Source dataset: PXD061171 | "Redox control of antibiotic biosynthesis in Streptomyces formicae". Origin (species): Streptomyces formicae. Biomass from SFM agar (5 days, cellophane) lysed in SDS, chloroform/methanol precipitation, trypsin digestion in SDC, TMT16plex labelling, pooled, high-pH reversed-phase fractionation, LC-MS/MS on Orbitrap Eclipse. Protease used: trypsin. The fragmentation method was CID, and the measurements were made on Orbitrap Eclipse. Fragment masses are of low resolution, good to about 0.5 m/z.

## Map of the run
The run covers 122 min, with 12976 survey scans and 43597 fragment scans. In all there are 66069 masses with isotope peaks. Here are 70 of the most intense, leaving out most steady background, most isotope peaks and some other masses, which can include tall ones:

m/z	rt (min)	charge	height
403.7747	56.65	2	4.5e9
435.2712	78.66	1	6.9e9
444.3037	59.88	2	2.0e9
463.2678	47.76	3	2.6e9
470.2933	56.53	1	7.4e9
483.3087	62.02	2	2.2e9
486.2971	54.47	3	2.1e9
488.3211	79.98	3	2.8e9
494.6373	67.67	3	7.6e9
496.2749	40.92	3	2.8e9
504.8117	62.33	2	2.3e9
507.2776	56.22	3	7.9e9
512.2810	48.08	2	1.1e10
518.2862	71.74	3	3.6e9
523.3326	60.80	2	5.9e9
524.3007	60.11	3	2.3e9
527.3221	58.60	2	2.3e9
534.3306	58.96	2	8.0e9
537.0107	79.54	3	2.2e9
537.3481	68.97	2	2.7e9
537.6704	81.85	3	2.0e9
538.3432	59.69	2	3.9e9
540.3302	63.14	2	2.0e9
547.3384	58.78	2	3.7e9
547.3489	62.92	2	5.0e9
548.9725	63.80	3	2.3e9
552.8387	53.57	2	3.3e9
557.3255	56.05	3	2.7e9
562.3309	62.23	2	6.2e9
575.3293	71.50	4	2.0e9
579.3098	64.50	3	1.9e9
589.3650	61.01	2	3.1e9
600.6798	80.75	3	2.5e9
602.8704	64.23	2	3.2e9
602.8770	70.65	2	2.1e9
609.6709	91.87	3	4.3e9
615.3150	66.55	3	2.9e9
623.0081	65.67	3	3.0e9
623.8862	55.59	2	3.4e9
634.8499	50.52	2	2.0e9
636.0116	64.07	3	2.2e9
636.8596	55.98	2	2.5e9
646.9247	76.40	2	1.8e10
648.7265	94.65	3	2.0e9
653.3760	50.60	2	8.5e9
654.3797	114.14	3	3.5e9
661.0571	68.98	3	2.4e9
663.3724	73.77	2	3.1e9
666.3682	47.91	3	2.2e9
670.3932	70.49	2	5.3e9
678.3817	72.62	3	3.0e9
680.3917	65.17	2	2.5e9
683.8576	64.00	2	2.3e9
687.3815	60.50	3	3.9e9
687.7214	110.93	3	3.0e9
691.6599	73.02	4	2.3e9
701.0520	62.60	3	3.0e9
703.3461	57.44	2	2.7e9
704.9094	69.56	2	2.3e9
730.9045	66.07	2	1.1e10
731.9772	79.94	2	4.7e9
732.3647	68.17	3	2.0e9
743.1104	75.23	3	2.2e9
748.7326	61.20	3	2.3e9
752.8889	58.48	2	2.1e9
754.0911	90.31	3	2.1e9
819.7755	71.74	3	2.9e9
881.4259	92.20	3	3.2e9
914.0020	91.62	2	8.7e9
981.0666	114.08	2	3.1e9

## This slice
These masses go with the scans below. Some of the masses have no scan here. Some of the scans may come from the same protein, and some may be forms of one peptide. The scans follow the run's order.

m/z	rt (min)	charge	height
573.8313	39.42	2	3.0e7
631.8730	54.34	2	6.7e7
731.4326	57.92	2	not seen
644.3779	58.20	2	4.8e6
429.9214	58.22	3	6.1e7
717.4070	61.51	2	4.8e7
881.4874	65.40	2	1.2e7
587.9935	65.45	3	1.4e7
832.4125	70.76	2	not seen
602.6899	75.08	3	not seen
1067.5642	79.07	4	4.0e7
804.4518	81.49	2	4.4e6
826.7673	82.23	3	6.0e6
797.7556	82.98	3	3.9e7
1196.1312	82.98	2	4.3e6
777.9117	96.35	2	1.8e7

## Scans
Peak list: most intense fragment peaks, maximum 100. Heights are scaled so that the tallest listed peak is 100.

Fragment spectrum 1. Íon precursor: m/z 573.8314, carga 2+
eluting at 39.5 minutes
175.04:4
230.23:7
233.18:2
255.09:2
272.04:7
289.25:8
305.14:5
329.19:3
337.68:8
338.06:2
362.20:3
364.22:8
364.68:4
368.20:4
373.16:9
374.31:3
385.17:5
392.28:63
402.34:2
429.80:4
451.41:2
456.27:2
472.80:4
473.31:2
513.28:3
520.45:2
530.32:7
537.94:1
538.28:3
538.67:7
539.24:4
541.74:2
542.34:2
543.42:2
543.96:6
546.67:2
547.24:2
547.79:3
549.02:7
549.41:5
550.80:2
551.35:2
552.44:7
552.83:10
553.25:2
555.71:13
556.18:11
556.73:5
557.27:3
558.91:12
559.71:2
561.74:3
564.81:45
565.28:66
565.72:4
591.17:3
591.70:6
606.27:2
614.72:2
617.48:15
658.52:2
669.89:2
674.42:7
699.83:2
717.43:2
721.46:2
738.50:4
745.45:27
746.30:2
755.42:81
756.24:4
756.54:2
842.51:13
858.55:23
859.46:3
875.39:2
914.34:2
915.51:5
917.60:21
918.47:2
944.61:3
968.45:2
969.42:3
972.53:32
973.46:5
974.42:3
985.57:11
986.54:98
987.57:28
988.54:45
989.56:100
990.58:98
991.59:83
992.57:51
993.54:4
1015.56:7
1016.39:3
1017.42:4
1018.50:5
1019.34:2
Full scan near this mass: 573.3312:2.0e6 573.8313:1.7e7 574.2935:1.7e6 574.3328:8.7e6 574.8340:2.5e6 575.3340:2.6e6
Peak identities:
- 289.25: y2
- 364.22: a1
- 392.28: b1
- 402.34: y3
- 473.31: y4
- 513.28: y5-NH3
- 530.32: y5
- 565.28: p-H2O(2+)
- 617.48: b3
- 674.42: b4
- 738.50: y7-NH3
- 745.45: b5
- 746.30: b5 isotope
- 755.42: y7
- 756.24: y7 isotope
- 858.55: b6
- 859.46: b6 isotope
- 944.61: a7
- 972.53: b7
- 973.46: b7 isotope
Best match: [TMTpro]-SPQGALNR (near certain, 99%)
Source protein: FAD-linked oxidoreductase family (KY5_3818, A0A291QBF2)

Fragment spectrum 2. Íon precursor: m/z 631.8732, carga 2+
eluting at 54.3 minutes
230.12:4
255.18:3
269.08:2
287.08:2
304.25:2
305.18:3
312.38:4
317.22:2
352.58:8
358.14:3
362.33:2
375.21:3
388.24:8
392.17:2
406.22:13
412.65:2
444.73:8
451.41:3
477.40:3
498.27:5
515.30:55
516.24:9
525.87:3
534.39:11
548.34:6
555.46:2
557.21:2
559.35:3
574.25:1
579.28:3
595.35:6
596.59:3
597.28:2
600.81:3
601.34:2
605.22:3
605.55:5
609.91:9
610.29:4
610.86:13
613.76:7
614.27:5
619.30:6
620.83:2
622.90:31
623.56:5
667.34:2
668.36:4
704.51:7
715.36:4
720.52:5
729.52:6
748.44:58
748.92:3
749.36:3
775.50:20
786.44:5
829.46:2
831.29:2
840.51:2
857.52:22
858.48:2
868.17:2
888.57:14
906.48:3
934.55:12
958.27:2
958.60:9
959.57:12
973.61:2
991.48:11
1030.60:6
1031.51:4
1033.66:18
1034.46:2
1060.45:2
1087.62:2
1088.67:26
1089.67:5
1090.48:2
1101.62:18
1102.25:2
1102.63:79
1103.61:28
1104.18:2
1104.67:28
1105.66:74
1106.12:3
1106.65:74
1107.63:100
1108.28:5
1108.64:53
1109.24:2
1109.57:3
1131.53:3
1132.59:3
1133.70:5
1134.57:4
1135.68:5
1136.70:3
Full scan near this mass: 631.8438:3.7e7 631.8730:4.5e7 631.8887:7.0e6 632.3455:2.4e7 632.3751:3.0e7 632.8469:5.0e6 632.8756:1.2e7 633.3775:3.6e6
Peak identities:
- 375.21: y3
- 406.22: b1
- 534.39: b2
- 559.35: y5
- 622.90: p-H2O(2+)
- 704.51: b4
- 729.52: y7
- 775.50: b5
- 857.52: y8
- 858.48: y8 isotope
- 888.57: b6
- 959.57: b7
- 1088.67: b8
- 1089.67: b8 isotope
Best match: [TMTpro]-TQVAALAER (very likely, 90%)
Source protein: DUF3090 domain-containing protein (J4032_24105, A0ABY3WTM1)

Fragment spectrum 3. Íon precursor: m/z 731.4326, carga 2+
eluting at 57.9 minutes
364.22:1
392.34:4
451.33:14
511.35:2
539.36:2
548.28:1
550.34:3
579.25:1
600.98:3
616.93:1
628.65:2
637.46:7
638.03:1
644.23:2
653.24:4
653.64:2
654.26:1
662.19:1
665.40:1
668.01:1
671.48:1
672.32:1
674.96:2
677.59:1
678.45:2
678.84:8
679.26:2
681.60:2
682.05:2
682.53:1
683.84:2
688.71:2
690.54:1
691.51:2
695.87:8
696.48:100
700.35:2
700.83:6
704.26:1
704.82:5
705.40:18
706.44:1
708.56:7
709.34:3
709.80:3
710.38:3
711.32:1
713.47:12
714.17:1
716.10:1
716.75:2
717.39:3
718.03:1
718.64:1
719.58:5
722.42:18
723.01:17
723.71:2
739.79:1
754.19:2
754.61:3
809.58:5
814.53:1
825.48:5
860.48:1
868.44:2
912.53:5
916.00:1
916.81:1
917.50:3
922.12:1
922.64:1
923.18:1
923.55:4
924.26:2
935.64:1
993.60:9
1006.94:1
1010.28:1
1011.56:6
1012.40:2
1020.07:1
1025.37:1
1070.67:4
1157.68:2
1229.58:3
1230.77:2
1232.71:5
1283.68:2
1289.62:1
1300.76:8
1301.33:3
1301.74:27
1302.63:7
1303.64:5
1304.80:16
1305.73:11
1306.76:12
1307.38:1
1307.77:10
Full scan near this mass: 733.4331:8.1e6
Peak identities:
- 392.34: b1
- 451.33: y1
- 539.36: b2
- 550.34: y2
- 637.46: y3
- 691.51: y4-NH3
- 708.56: y4
- 722.42: p-H2O(2+)
- 809.58: y5
- 825.48: b5
- 912.53: b6
- 923.55: y6
- 993.60: b7-H2O
- 1011.56: b7
- 1012.40: b7 isotope
- 1070.67: y7
Best match: [TMTpro]-SFNTASVK[TMTpro] (near certain, 99%)
Source protein: UvrABC system protein A (KY5_0719c, A0A291Q2M3)

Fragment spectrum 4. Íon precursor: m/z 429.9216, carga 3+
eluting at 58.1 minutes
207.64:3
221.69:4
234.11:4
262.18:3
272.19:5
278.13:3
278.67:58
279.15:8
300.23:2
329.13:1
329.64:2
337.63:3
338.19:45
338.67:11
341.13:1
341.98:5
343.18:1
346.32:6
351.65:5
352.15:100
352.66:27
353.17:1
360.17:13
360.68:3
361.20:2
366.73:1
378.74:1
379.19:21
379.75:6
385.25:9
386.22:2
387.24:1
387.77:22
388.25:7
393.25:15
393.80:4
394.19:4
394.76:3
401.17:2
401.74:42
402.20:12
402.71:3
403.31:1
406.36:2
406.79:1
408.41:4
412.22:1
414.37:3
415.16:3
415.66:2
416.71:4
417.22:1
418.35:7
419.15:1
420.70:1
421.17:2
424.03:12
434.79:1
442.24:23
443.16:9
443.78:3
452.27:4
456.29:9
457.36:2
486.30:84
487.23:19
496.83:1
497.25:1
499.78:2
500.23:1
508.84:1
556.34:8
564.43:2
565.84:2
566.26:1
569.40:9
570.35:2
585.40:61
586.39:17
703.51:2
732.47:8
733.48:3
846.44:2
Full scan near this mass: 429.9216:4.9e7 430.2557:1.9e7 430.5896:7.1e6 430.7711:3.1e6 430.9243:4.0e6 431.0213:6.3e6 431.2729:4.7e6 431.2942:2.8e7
Peak identities:
- 221.69: b1(2+)
- 272.19: y2
- 278.67: b2(2+)
- 352.15: b3(2+)
- 385.25: y3
- 386.22: y3 isotope
- 401.74: b4(2+)
- 414.37: a1
- 442.24: b1
- 443.16: b1 isotope
- 452.27: b5(2+)
- 486.30: y4
- 487.23: y4 isotope
- 556.34: b2
- 585.40: y5
- 586.39: y5 isotope
- 732.47: y6
- 733.48: y6 isotope
Best match: [TMTpro]-HNFVTLPR (near certain, 99%)
Source protein: Cytochrome c oxidase subunit 1 (KY5_1642, A0A291Q4G9)

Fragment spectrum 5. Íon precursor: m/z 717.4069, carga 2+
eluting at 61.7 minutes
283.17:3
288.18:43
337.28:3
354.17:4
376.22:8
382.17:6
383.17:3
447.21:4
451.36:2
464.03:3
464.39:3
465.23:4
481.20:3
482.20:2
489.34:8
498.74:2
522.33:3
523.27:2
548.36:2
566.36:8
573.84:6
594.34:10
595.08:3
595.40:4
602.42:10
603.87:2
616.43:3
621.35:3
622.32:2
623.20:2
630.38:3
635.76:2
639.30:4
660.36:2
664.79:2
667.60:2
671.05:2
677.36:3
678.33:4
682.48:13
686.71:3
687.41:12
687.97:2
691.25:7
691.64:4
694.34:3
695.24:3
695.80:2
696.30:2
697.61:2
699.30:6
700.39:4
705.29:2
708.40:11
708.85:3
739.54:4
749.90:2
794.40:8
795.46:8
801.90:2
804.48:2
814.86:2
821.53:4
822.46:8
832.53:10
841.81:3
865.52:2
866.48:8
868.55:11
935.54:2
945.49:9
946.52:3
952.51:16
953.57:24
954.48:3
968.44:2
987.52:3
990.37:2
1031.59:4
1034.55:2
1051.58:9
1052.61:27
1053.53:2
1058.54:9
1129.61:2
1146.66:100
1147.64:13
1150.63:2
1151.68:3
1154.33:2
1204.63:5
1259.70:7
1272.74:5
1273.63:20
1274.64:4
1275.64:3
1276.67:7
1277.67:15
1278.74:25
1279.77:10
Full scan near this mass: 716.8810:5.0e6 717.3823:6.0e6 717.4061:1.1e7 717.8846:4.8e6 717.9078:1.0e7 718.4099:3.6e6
Peak identities:
- 288.18: y2
- 376.22: b1
- 489.34: b2
- 566.36: y4
- 602.42: b3
- 677.36: y5-H2O
- 678.33: y5-NH3
- 695.24: y5
- 708.40: p-H2O(2+)
- 739.54: b4
- 832.53: y6
- 868.55: b5
- 945.49: y7
- 946.52: y7 isotope
- 1031.59: b6
- 1058.54: y8
- 1146.66: b7
- 1147.64: b7 isotope
- 1259.70: b8
Best match: [TMTpro]-AIIHEYDLR (near certain, 99%)
Source protein: DUF4287 domain-containing protein (KY5_3280, A0A291Q9Q9)

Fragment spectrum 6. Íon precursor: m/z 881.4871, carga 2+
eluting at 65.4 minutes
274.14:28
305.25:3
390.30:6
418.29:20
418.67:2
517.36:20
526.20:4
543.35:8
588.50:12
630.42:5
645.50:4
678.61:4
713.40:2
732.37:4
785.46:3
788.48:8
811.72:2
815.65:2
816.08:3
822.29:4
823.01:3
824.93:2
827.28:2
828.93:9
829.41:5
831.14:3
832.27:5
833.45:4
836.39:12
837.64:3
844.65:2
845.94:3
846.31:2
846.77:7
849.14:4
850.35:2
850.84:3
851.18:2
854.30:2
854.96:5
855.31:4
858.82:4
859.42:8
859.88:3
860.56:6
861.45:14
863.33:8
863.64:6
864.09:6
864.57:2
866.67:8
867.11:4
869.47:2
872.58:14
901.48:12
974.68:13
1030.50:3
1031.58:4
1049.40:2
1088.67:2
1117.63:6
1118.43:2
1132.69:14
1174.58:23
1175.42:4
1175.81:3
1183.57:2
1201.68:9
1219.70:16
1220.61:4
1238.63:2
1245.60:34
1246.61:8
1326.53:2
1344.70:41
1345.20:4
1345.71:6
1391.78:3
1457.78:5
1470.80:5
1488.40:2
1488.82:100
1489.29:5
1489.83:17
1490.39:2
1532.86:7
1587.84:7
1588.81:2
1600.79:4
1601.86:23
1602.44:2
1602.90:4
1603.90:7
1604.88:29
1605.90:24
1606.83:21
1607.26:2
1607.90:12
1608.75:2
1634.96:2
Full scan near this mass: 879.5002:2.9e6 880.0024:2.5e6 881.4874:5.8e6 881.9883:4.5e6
Peak identities:
- 274.14: y2
- 390.30: a1
- 418.29: b1
- 517.36: b2
- 526.20: y5-NH3
- 543.35: y5
- 588.50: b3
- 630.42: y6
- 645.50: b4
- 713.40: y7-H2O
- 732.37: b5
- 788.48: y8
- 861.45: b6
- 872.58: p-H2O(2+)
- 901.48: y9
- 974.68: b7
- 1030.50: y10
- 1031.58: b8
- 1117.63: y11
- 1118.43: y11 isotope
- 1132.69: b9
- 1174.58: y12
- 1175.42: y12 isotope
- 1201.68: b10-H2O
- 1219.70: b10
- 1220.61: b10 isotope
- 1245.60: y13
- 1246.61: y13 isotope
- 1344.70: y14
- 1470.80: b13-H2O
- 1488.82: b13
- 1587.84: b14
- 1588.81: b14 isotope
Best match: [TMTpro]-LVAGSELGTSPGDVR (near certain, 99%)
Source protein: Aspartate-semialdehyde dehydrogenase (asd, A0A291QCR7)

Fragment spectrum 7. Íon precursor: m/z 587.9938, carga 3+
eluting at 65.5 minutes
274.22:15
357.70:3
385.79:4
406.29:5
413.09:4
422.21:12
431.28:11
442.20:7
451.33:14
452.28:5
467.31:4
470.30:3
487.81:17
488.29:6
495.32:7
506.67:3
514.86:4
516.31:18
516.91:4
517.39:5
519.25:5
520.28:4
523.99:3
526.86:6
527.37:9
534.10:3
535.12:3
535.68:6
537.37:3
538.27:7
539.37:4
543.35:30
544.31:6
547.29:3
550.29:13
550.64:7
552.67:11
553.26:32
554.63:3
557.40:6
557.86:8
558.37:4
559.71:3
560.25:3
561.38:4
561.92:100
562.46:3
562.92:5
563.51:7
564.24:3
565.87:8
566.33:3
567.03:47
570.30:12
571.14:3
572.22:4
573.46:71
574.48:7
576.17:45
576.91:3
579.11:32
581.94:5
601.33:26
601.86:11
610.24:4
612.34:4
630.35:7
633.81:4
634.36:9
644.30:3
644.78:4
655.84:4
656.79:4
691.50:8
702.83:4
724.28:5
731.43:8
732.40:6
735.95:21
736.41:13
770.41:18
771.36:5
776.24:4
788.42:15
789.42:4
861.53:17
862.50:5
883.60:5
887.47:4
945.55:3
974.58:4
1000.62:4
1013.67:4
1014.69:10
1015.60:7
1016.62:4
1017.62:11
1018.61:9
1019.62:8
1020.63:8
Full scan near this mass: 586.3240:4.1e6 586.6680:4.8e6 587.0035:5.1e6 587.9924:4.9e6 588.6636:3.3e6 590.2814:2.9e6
Same neutral mass as scan 6, in a different charge state and at about the same time. The peaks in common include scan 6's b6, b7, y2, y5, y6 and y8.
Peak identities:
- 274.22: y2
- 451.33: y9(2+)
- 487.81: b7(2+)
- 543.35: y5
- 544.31: y5 isotope
- 550.29: y11-H2O(2+)
- 567.03: b9(2+)
- 570.30: b3-H2O
- 571.14: b3-H2O isotope
- 601.33: b10-H2O(2+)
- 630.35: y6
- 731.43: y7
- 735.95: b13-H2O(2+)
- 770.41: y8-H2O
- 771.36: y8-H2O isotope
- 788.42: y8
- 789.42: y8 isotope
- 861.53: b6
- 862.50: b6 isotope
- 974.58: b7
Best match: [TMTpro]-LVAGSELGTSPGDVR (near certain, 99%)
Source protein: Aspartate-semialdehyde dehydrogenase (asd, A0A291QCR7)

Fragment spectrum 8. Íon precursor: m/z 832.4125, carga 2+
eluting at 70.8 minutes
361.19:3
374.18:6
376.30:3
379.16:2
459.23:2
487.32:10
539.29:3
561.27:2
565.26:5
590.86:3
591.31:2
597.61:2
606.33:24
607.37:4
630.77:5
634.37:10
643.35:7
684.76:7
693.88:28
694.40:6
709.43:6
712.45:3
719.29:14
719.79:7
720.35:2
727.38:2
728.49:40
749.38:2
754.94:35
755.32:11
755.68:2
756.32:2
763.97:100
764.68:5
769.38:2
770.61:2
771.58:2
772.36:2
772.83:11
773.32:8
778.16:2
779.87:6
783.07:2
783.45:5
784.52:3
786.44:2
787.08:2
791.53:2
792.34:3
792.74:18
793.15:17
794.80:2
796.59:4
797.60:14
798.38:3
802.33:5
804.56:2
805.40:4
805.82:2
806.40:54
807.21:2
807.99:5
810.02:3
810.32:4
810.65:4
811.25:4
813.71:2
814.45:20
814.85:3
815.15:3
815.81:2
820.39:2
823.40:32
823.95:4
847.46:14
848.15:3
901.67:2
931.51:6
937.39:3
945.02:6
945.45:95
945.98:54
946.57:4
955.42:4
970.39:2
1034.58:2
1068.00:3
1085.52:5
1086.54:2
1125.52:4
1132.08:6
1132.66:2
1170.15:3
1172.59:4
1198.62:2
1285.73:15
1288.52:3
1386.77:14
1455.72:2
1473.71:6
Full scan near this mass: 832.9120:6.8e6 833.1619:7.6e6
Peak identities:
- 361.19: y4-H2O
- 376.30: b1
- 379.16: y4
- 539.29: b2
- 561.27: y6-H2O
- 694.40: y7
- 709.43: b4
- 792.74: b5-H2O
- 810.65: b5
- 823.40: p-H2O(2+)
- 937.39: y9-H2O
- 955.42: y9
- 1085.52: b7
- 1086.54: b7 isotope
- 1125.52: y11
- 1172.59: b8
- 1285.73: b9
- 1288.52: y12
- 1386.77: b10
- 1455.72: b11-H2O
- 1473.71: b11
Best match: [TMTpro]-AYGLTC[Carbamidomethyl]DSLTSAT (very likely, 90%)
Source protein: FAD-linked oxidoreductase family (KY5_3818, A0A291QBF2)

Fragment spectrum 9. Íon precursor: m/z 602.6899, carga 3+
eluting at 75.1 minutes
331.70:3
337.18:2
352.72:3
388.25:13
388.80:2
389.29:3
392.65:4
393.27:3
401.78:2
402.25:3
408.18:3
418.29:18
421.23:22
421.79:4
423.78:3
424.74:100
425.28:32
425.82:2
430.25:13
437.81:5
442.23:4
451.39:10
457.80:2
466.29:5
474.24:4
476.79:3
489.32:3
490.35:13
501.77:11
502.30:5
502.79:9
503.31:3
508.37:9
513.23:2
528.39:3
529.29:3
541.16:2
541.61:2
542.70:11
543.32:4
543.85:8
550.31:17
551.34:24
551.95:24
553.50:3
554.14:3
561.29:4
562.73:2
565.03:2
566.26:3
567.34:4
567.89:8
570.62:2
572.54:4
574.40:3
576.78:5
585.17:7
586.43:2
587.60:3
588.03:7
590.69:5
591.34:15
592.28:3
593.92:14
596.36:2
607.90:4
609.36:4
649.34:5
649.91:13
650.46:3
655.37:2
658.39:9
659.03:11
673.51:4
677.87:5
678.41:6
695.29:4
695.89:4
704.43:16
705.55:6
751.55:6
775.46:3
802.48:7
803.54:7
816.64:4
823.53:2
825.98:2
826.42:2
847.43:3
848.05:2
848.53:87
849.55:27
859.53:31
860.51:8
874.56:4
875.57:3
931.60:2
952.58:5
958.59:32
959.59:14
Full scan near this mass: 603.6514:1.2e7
Peak identities:
- 418.29: b1
- 425.28: y4-NH3
- 442.23: y4
- 489.32: b2
- 551.34: y11(2+)
- 704.43: y6
- 803.54: y7
- 874.56: y8
- 931.60: y9
Best match: [TMTpro]-LADTAVGAVVYPGIR (very likely, 90%)
Source protein: Phosphoglycolate phosphatase (KY5_0709, A0A291Q2L4)

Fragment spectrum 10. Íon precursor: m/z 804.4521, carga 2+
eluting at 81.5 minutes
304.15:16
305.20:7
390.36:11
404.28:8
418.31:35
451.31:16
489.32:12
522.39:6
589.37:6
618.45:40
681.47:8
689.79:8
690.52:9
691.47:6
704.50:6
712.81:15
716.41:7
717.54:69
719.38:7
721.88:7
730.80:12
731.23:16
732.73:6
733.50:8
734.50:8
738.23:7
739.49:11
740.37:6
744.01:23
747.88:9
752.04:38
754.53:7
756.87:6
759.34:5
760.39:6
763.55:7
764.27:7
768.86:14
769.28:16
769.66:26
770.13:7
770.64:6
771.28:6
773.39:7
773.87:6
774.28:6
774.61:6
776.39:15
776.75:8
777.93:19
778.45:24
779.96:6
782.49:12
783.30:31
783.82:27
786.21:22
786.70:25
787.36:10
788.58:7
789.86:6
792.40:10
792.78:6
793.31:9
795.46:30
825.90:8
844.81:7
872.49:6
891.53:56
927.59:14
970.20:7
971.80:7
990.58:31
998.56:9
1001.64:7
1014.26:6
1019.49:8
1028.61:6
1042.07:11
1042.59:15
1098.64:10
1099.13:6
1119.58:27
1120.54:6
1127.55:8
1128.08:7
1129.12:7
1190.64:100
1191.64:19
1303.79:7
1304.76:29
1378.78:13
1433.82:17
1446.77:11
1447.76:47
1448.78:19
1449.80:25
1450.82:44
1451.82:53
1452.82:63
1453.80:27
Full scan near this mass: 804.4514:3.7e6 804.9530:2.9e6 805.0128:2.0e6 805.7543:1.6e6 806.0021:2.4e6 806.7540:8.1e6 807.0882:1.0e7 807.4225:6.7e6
Peak identities:
- 304.15: y2
- 390.36: a1
- 418.31: b1
- 489.32: b2
- 618.45: b3
- 681.47: y5
- 717.54: b4
- 776.39: y6-H2O
- 795.46: p-H2O(2+)
- 891.53: y7
- 927.59: b6
- 990.58: y8
- 1028.61: b7
- 1119.58: y9
- 1120.54: y9 isotope
- 1190.64: y10
- 1191.64: y10 isotope
- 1304.76: b9
- 1433.82: b10
Best match: [TMTpro]-IAEVPITFEER (near certain, 99%)
Source protein: Dolichol-phosphate mannosyltransferase in lipid-linked oligosaccharide synthesis cluster (KY5_7421, A0A291QL55)

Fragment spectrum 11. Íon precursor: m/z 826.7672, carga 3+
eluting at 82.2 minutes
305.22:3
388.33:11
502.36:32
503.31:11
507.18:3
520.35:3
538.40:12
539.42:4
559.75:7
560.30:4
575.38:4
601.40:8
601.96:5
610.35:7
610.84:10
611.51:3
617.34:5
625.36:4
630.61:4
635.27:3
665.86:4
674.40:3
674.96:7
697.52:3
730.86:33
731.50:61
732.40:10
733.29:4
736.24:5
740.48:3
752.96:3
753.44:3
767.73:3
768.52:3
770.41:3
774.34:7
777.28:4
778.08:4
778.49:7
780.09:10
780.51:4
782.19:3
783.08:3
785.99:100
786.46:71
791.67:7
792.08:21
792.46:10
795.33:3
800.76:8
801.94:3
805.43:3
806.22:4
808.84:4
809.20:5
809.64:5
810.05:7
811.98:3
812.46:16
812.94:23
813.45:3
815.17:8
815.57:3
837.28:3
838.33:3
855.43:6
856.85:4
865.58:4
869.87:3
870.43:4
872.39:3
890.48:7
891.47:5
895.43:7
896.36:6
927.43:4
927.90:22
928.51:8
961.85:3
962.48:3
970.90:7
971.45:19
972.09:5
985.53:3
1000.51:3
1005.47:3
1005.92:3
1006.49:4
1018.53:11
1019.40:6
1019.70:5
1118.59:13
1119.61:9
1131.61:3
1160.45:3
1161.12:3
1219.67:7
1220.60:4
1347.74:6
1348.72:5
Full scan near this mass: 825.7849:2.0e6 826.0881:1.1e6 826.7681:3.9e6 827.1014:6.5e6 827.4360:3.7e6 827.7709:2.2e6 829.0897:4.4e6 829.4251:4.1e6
Peak identities:
- 538.40: y2
- 539.42: y2 isotope
- 575.38: b3
- 601.40: b9-H2O(2+)
- 625.36: y3
- 730.86: b11(2+)
- 740.48: y4
- 777.28: b5
- 785.99: y11-H2O(2+)
- 812.46: b12(2+)
- 855.43: y5
- 890.48: b6
- 927.90: b14(2+)
- 971.45: b15(2+)
- 1005.47: b7
- 1018.53: y6
- 1019.40: y6 isotope
- 1118.59: b8
- 1119.61: b8 isotope
- 1131.61: y7
- 1219.67: b9
- 1220.60: b9 isotope
- 1347.74: b10
- 1348.72: b10 isotope
Best match: [TMTpro]-GNVSDIDLTQLYDDSK[TMTpro]S (near certain, 99%)
Source protein: UvrABC system protein A (KY5_0719c, A0A291Q2M3)

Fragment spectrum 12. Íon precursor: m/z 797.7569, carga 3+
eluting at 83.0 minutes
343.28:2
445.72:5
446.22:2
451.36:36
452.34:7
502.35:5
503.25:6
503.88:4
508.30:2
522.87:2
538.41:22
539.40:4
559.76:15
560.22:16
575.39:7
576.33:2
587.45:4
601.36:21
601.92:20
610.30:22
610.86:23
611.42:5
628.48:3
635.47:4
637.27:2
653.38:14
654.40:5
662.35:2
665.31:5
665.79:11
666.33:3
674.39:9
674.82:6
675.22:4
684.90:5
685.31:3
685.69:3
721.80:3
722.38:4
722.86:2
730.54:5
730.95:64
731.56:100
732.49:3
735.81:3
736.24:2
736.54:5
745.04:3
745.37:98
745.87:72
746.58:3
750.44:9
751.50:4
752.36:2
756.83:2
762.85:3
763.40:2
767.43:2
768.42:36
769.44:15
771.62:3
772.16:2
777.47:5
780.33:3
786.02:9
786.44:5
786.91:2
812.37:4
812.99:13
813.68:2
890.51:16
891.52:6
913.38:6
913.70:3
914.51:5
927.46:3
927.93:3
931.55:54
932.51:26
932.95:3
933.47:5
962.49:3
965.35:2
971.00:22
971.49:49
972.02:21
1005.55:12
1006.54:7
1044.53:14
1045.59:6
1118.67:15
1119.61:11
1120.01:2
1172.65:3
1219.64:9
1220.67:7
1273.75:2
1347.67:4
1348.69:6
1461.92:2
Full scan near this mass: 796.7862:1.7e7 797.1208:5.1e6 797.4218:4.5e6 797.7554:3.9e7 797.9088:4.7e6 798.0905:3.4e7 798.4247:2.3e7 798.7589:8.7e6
Compared with scan 11, this peptide measures about 87.03 Da lighter. The peaks in common include that scan's b6, b7, b8, b9, b10, b11(2+), b14(2+) and b15(2+). Shifted by that mass: that scan's y2 to 451.36 (y1 here), y3 to 538.41 (y2 here), y4 to 653.38 (y3 here), y5 to 768.42 (y4 here), y6 to 931.55 (y5 here).
Peak identities:
- 451.36: y1
- 452.34: y1 isotope
- 538.41: y2
- 539.40: y2 isotope
- 560.22: b8(2+)
- 575.39: b3
- 576.33: b3 isotope
- 601.36: b9-H2O(2+)
- 610.30: b9(2+)
- 653.38: y3
- 654.40: y3 isotope
- 662.35: b4
- 674.39: b10(2+)
- 730.95: b11(2+)
- 750.44: y4-H2O
- 768.42: y4
- 769.44: y4 isotope
- 777.47: b5
- 890.51: b6
- 891.52: b6 isotope
- 927.46: b14(2+)
- 931.55: y5
- 932.51: y5 isotope
- 971.00: b15(2+)
- 1005.55: b7
- 1044.53: y6
- 1045.59: y6 isotope
- 1118.67: b8
- 1119.61: b8 isotope
- 1172.65: y7
- 1219.64: b9
- 1220.67: b9 isotope
- 1273.75: y8
- 1347.67: b10
Best match: [TMTpro]-GNVSDIDLTQLYDDSK[TMTpro] (near certain, 99%)
Source protein: UvrABC system protein A (KY5_0719c, A0A291Q2M3)

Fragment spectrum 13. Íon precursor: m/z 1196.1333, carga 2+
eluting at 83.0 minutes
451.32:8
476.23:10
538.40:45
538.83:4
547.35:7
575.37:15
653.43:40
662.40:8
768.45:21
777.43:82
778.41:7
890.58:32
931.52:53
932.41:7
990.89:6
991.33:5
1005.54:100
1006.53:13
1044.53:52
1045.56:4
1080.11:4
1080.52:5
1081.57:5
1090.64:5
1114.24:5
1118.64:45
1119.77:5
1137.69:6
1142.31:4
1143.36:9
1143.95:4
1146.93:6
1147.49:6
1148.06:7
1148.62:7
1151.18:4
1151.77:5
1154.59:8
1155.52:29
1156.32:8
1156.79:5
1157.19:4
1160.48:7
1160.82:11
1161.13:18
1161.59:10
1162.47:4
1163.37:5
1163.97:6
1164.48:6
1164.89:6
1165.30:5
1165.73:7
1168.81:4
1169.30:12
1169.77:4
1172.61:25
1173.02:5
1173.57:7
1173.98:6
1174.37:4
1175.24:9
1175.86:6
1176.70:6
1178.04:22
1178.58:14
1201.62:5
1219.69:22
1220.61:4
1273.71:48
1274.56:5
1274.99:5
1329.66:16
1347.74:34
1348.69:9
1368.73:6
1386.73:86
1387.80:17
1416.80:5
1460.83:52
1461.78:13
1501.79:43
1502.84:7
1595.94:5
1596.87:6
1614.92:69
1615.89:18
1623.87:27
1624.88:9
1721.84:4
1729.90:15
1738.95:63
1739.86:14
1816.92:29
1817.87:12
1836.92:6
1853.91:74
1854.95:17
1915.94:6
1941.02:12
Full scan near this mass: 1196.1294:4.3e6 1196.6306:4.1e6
The same neutral mass as scan 12, in a different charge state and at about the same time. The peaks in common include that scan's y1, y2, y3, y4, y5, y6, y7 and y8.
Peak identities:
- 451.32: y1
- 476.23: b2
- 538.40: y2
- 547.35: a3
- 575.37: b3
- 653.43: y3
- 662.40: b4
- 768.45: y4
- 777.43: b5
- 778.41: b5 isotope
- 890.58: b6
- 931.52: y5
- 932.41: y5 isotope
- 1005.54: b7
- 1006.53: b7 isotope
- 1044.53: y6
- 1045.56: y6 isotope
- 1090.64: a8
- 1118.64: b8
- 1119.77: b8 isotope
- 1154.59: y7-H2O
- 1172.61: y7
- 1201.62: b9-H2O
- 1219.69: b9
- 1220.61: b9 isotope
- 1273.71: y8
- 1274.56: y8 isotope
- 1329.66: b10-H2O
- 1347.74: b10
- 1348.69: b10 isotope
- 1368.73: y9-H2O
- 1386.73: y9
- 1387.80: y9 isotope
- 1460.83: b11
- 1461.78: b11 isotope
- 1501.79: y10
- 1502.84: y10 isotope
- 1595.94: a12
- 1596.87: y11-H2O
- 1614.92: y11
- 1615.89: y11 isotope
- 1623.87: b12
- 1624.88: b12 isotope
- 1721.84: b13-NH3
- 1729.90: y12
- 1738.95: b13
- 1739.86: b13 isotope
- 1816.92: y13
- 1817.87: y13 isotope
- 1836.92: b14-NH3
- 1853.91: b14
- 1854.95: b14 isotope
- 1915.94: y14
- 1941.02: b15
Best match: [TMTpro]-GNVSDIDLTQLYDDSK[TMTpro] (near certain, 99%)
Source protein: UvrABC system protein A (KY5_0719c, A0A291Q2M3)

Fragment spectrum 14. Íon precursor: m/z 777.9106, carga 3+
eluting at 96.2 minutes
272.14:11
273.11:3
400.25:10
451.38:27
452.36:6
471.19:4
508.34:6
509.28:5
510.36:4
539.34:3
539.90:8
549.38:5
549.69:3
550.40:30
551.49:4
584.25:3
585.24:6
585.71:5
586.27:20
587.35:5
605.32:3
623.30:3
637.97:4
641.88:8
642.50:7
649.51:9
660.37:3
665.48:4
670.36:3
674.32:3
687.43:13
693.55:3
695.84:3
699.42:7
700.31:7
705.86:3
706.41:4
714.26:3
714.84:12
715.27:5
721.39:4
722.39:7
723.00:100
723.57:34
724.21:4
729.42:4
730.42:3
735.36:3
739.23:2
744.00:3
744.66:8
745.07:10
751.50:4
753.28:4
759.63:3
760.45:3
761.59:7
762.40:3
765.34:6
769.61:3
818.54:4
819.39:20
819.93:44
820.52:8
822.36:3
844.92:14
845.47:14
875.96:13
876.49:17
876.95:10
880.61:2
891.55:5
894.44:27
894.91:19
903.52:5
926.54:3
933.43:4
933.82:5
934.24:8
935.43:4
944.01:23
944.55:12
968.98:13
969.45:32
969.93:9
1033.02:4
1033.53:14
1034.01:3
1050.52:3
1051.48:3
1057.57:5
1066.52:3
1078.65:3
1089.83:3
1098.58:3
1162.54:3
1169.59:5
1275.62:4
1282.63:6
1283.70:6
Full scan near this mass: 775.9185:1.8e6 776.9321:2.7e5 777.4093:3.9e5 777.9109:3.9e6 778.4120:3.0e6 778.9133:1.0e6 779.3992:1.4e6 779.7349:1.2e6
Peak identities: none
Best match: unidentified

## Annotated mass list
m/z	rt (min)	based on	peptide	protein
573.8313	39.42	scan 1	[TMTpro]-SPQGALNR	FAD-linked oxidoreductase family (A0A291QBF2)
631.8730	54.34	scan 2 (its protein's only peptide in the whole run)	[TMTpro]-TQVAALAER	DUF3090 domain-containing protein (A0ABY3WTM1) (rests on one peptide)
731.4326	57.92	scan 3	[TMTpro]-SFNTASVK[TMTpro]	UvrABC system protein A (A0A291Q2M3)
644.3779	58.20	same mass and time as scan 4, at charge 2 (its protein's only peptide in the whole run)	[TMTpro]-HNFVTLPR	Cytochrome c oxidase subunit 1 (A0A291Q4G9) (rests on one peptide)
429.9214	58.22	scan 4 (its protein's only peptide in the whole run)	[TMTpro]-HNFVTLPR	Cytochrome c oxidase subunit 1 (A0A291Q4G9) (rests on one peptide)
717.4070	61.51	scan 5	[TMTpro]-AIIHEYDLR	DUF4287 domain-containing protein (A0A291Q9Q9)
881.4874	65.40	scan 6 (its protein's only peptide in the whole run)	[TMTpro]-LVAGSELGTSPGDVR	asd (rests on one peptide)
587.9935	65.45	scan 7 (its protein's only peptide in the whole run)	[TMTpro]-LVAGSELGTSPGDVR	asd (rests on one peptide)
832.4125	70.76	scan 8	[TMTpro]-AYGLTC[Carbamidomethyl]DSLTSAT	FAD-linked oxidoreductase family (A0A291QBF2)
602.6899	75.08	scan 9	[TMTpro]-LADTAVGAVVYPGIR	Phosphoglycolate phosphatase (A0A291Q2L4)
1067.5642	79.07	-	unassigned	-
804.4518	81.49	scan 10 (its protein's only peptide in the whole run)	[TMTpro]-IAEVPITFEER	Dolichol-phosphate mannosyltransferase in lipid-linked oligosaccharide synthesis cluster (A0A291QL55) (rests on one peptide)
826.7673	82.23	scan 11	[TMTpro]-GNVSDIDLTQLYDDSK[TMTpro]S	UvrABC system protein A (A0A291Q2M3)
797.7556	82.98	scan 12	[TMTpro]-GNVSDIDLTQLYDDSK[TMTpro]	UvrABC system protein A (A0A291Q2M3)
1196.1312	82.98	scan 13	[TMTpro]-GNVSDIDLTQLYDDSK[TMTpro]	UvrABC system protein A (A0A291Q2M3)
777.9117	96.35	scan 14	unassigned	-

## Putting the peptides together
- Scans 1 and 8: 2 peptides of FAD-linked oxidoreductase family (KY5_3818, A0A291QBF2). These scans cover residues 205-217 and 377-384 of its 526 residues.
- Scans 3, 11, 12 and 13: 3 peptides of UvrABC system protein A (KY5_0719c, A0A291Q2M3). These scans cover residues 144-151 and 185-201 of its 795 residues.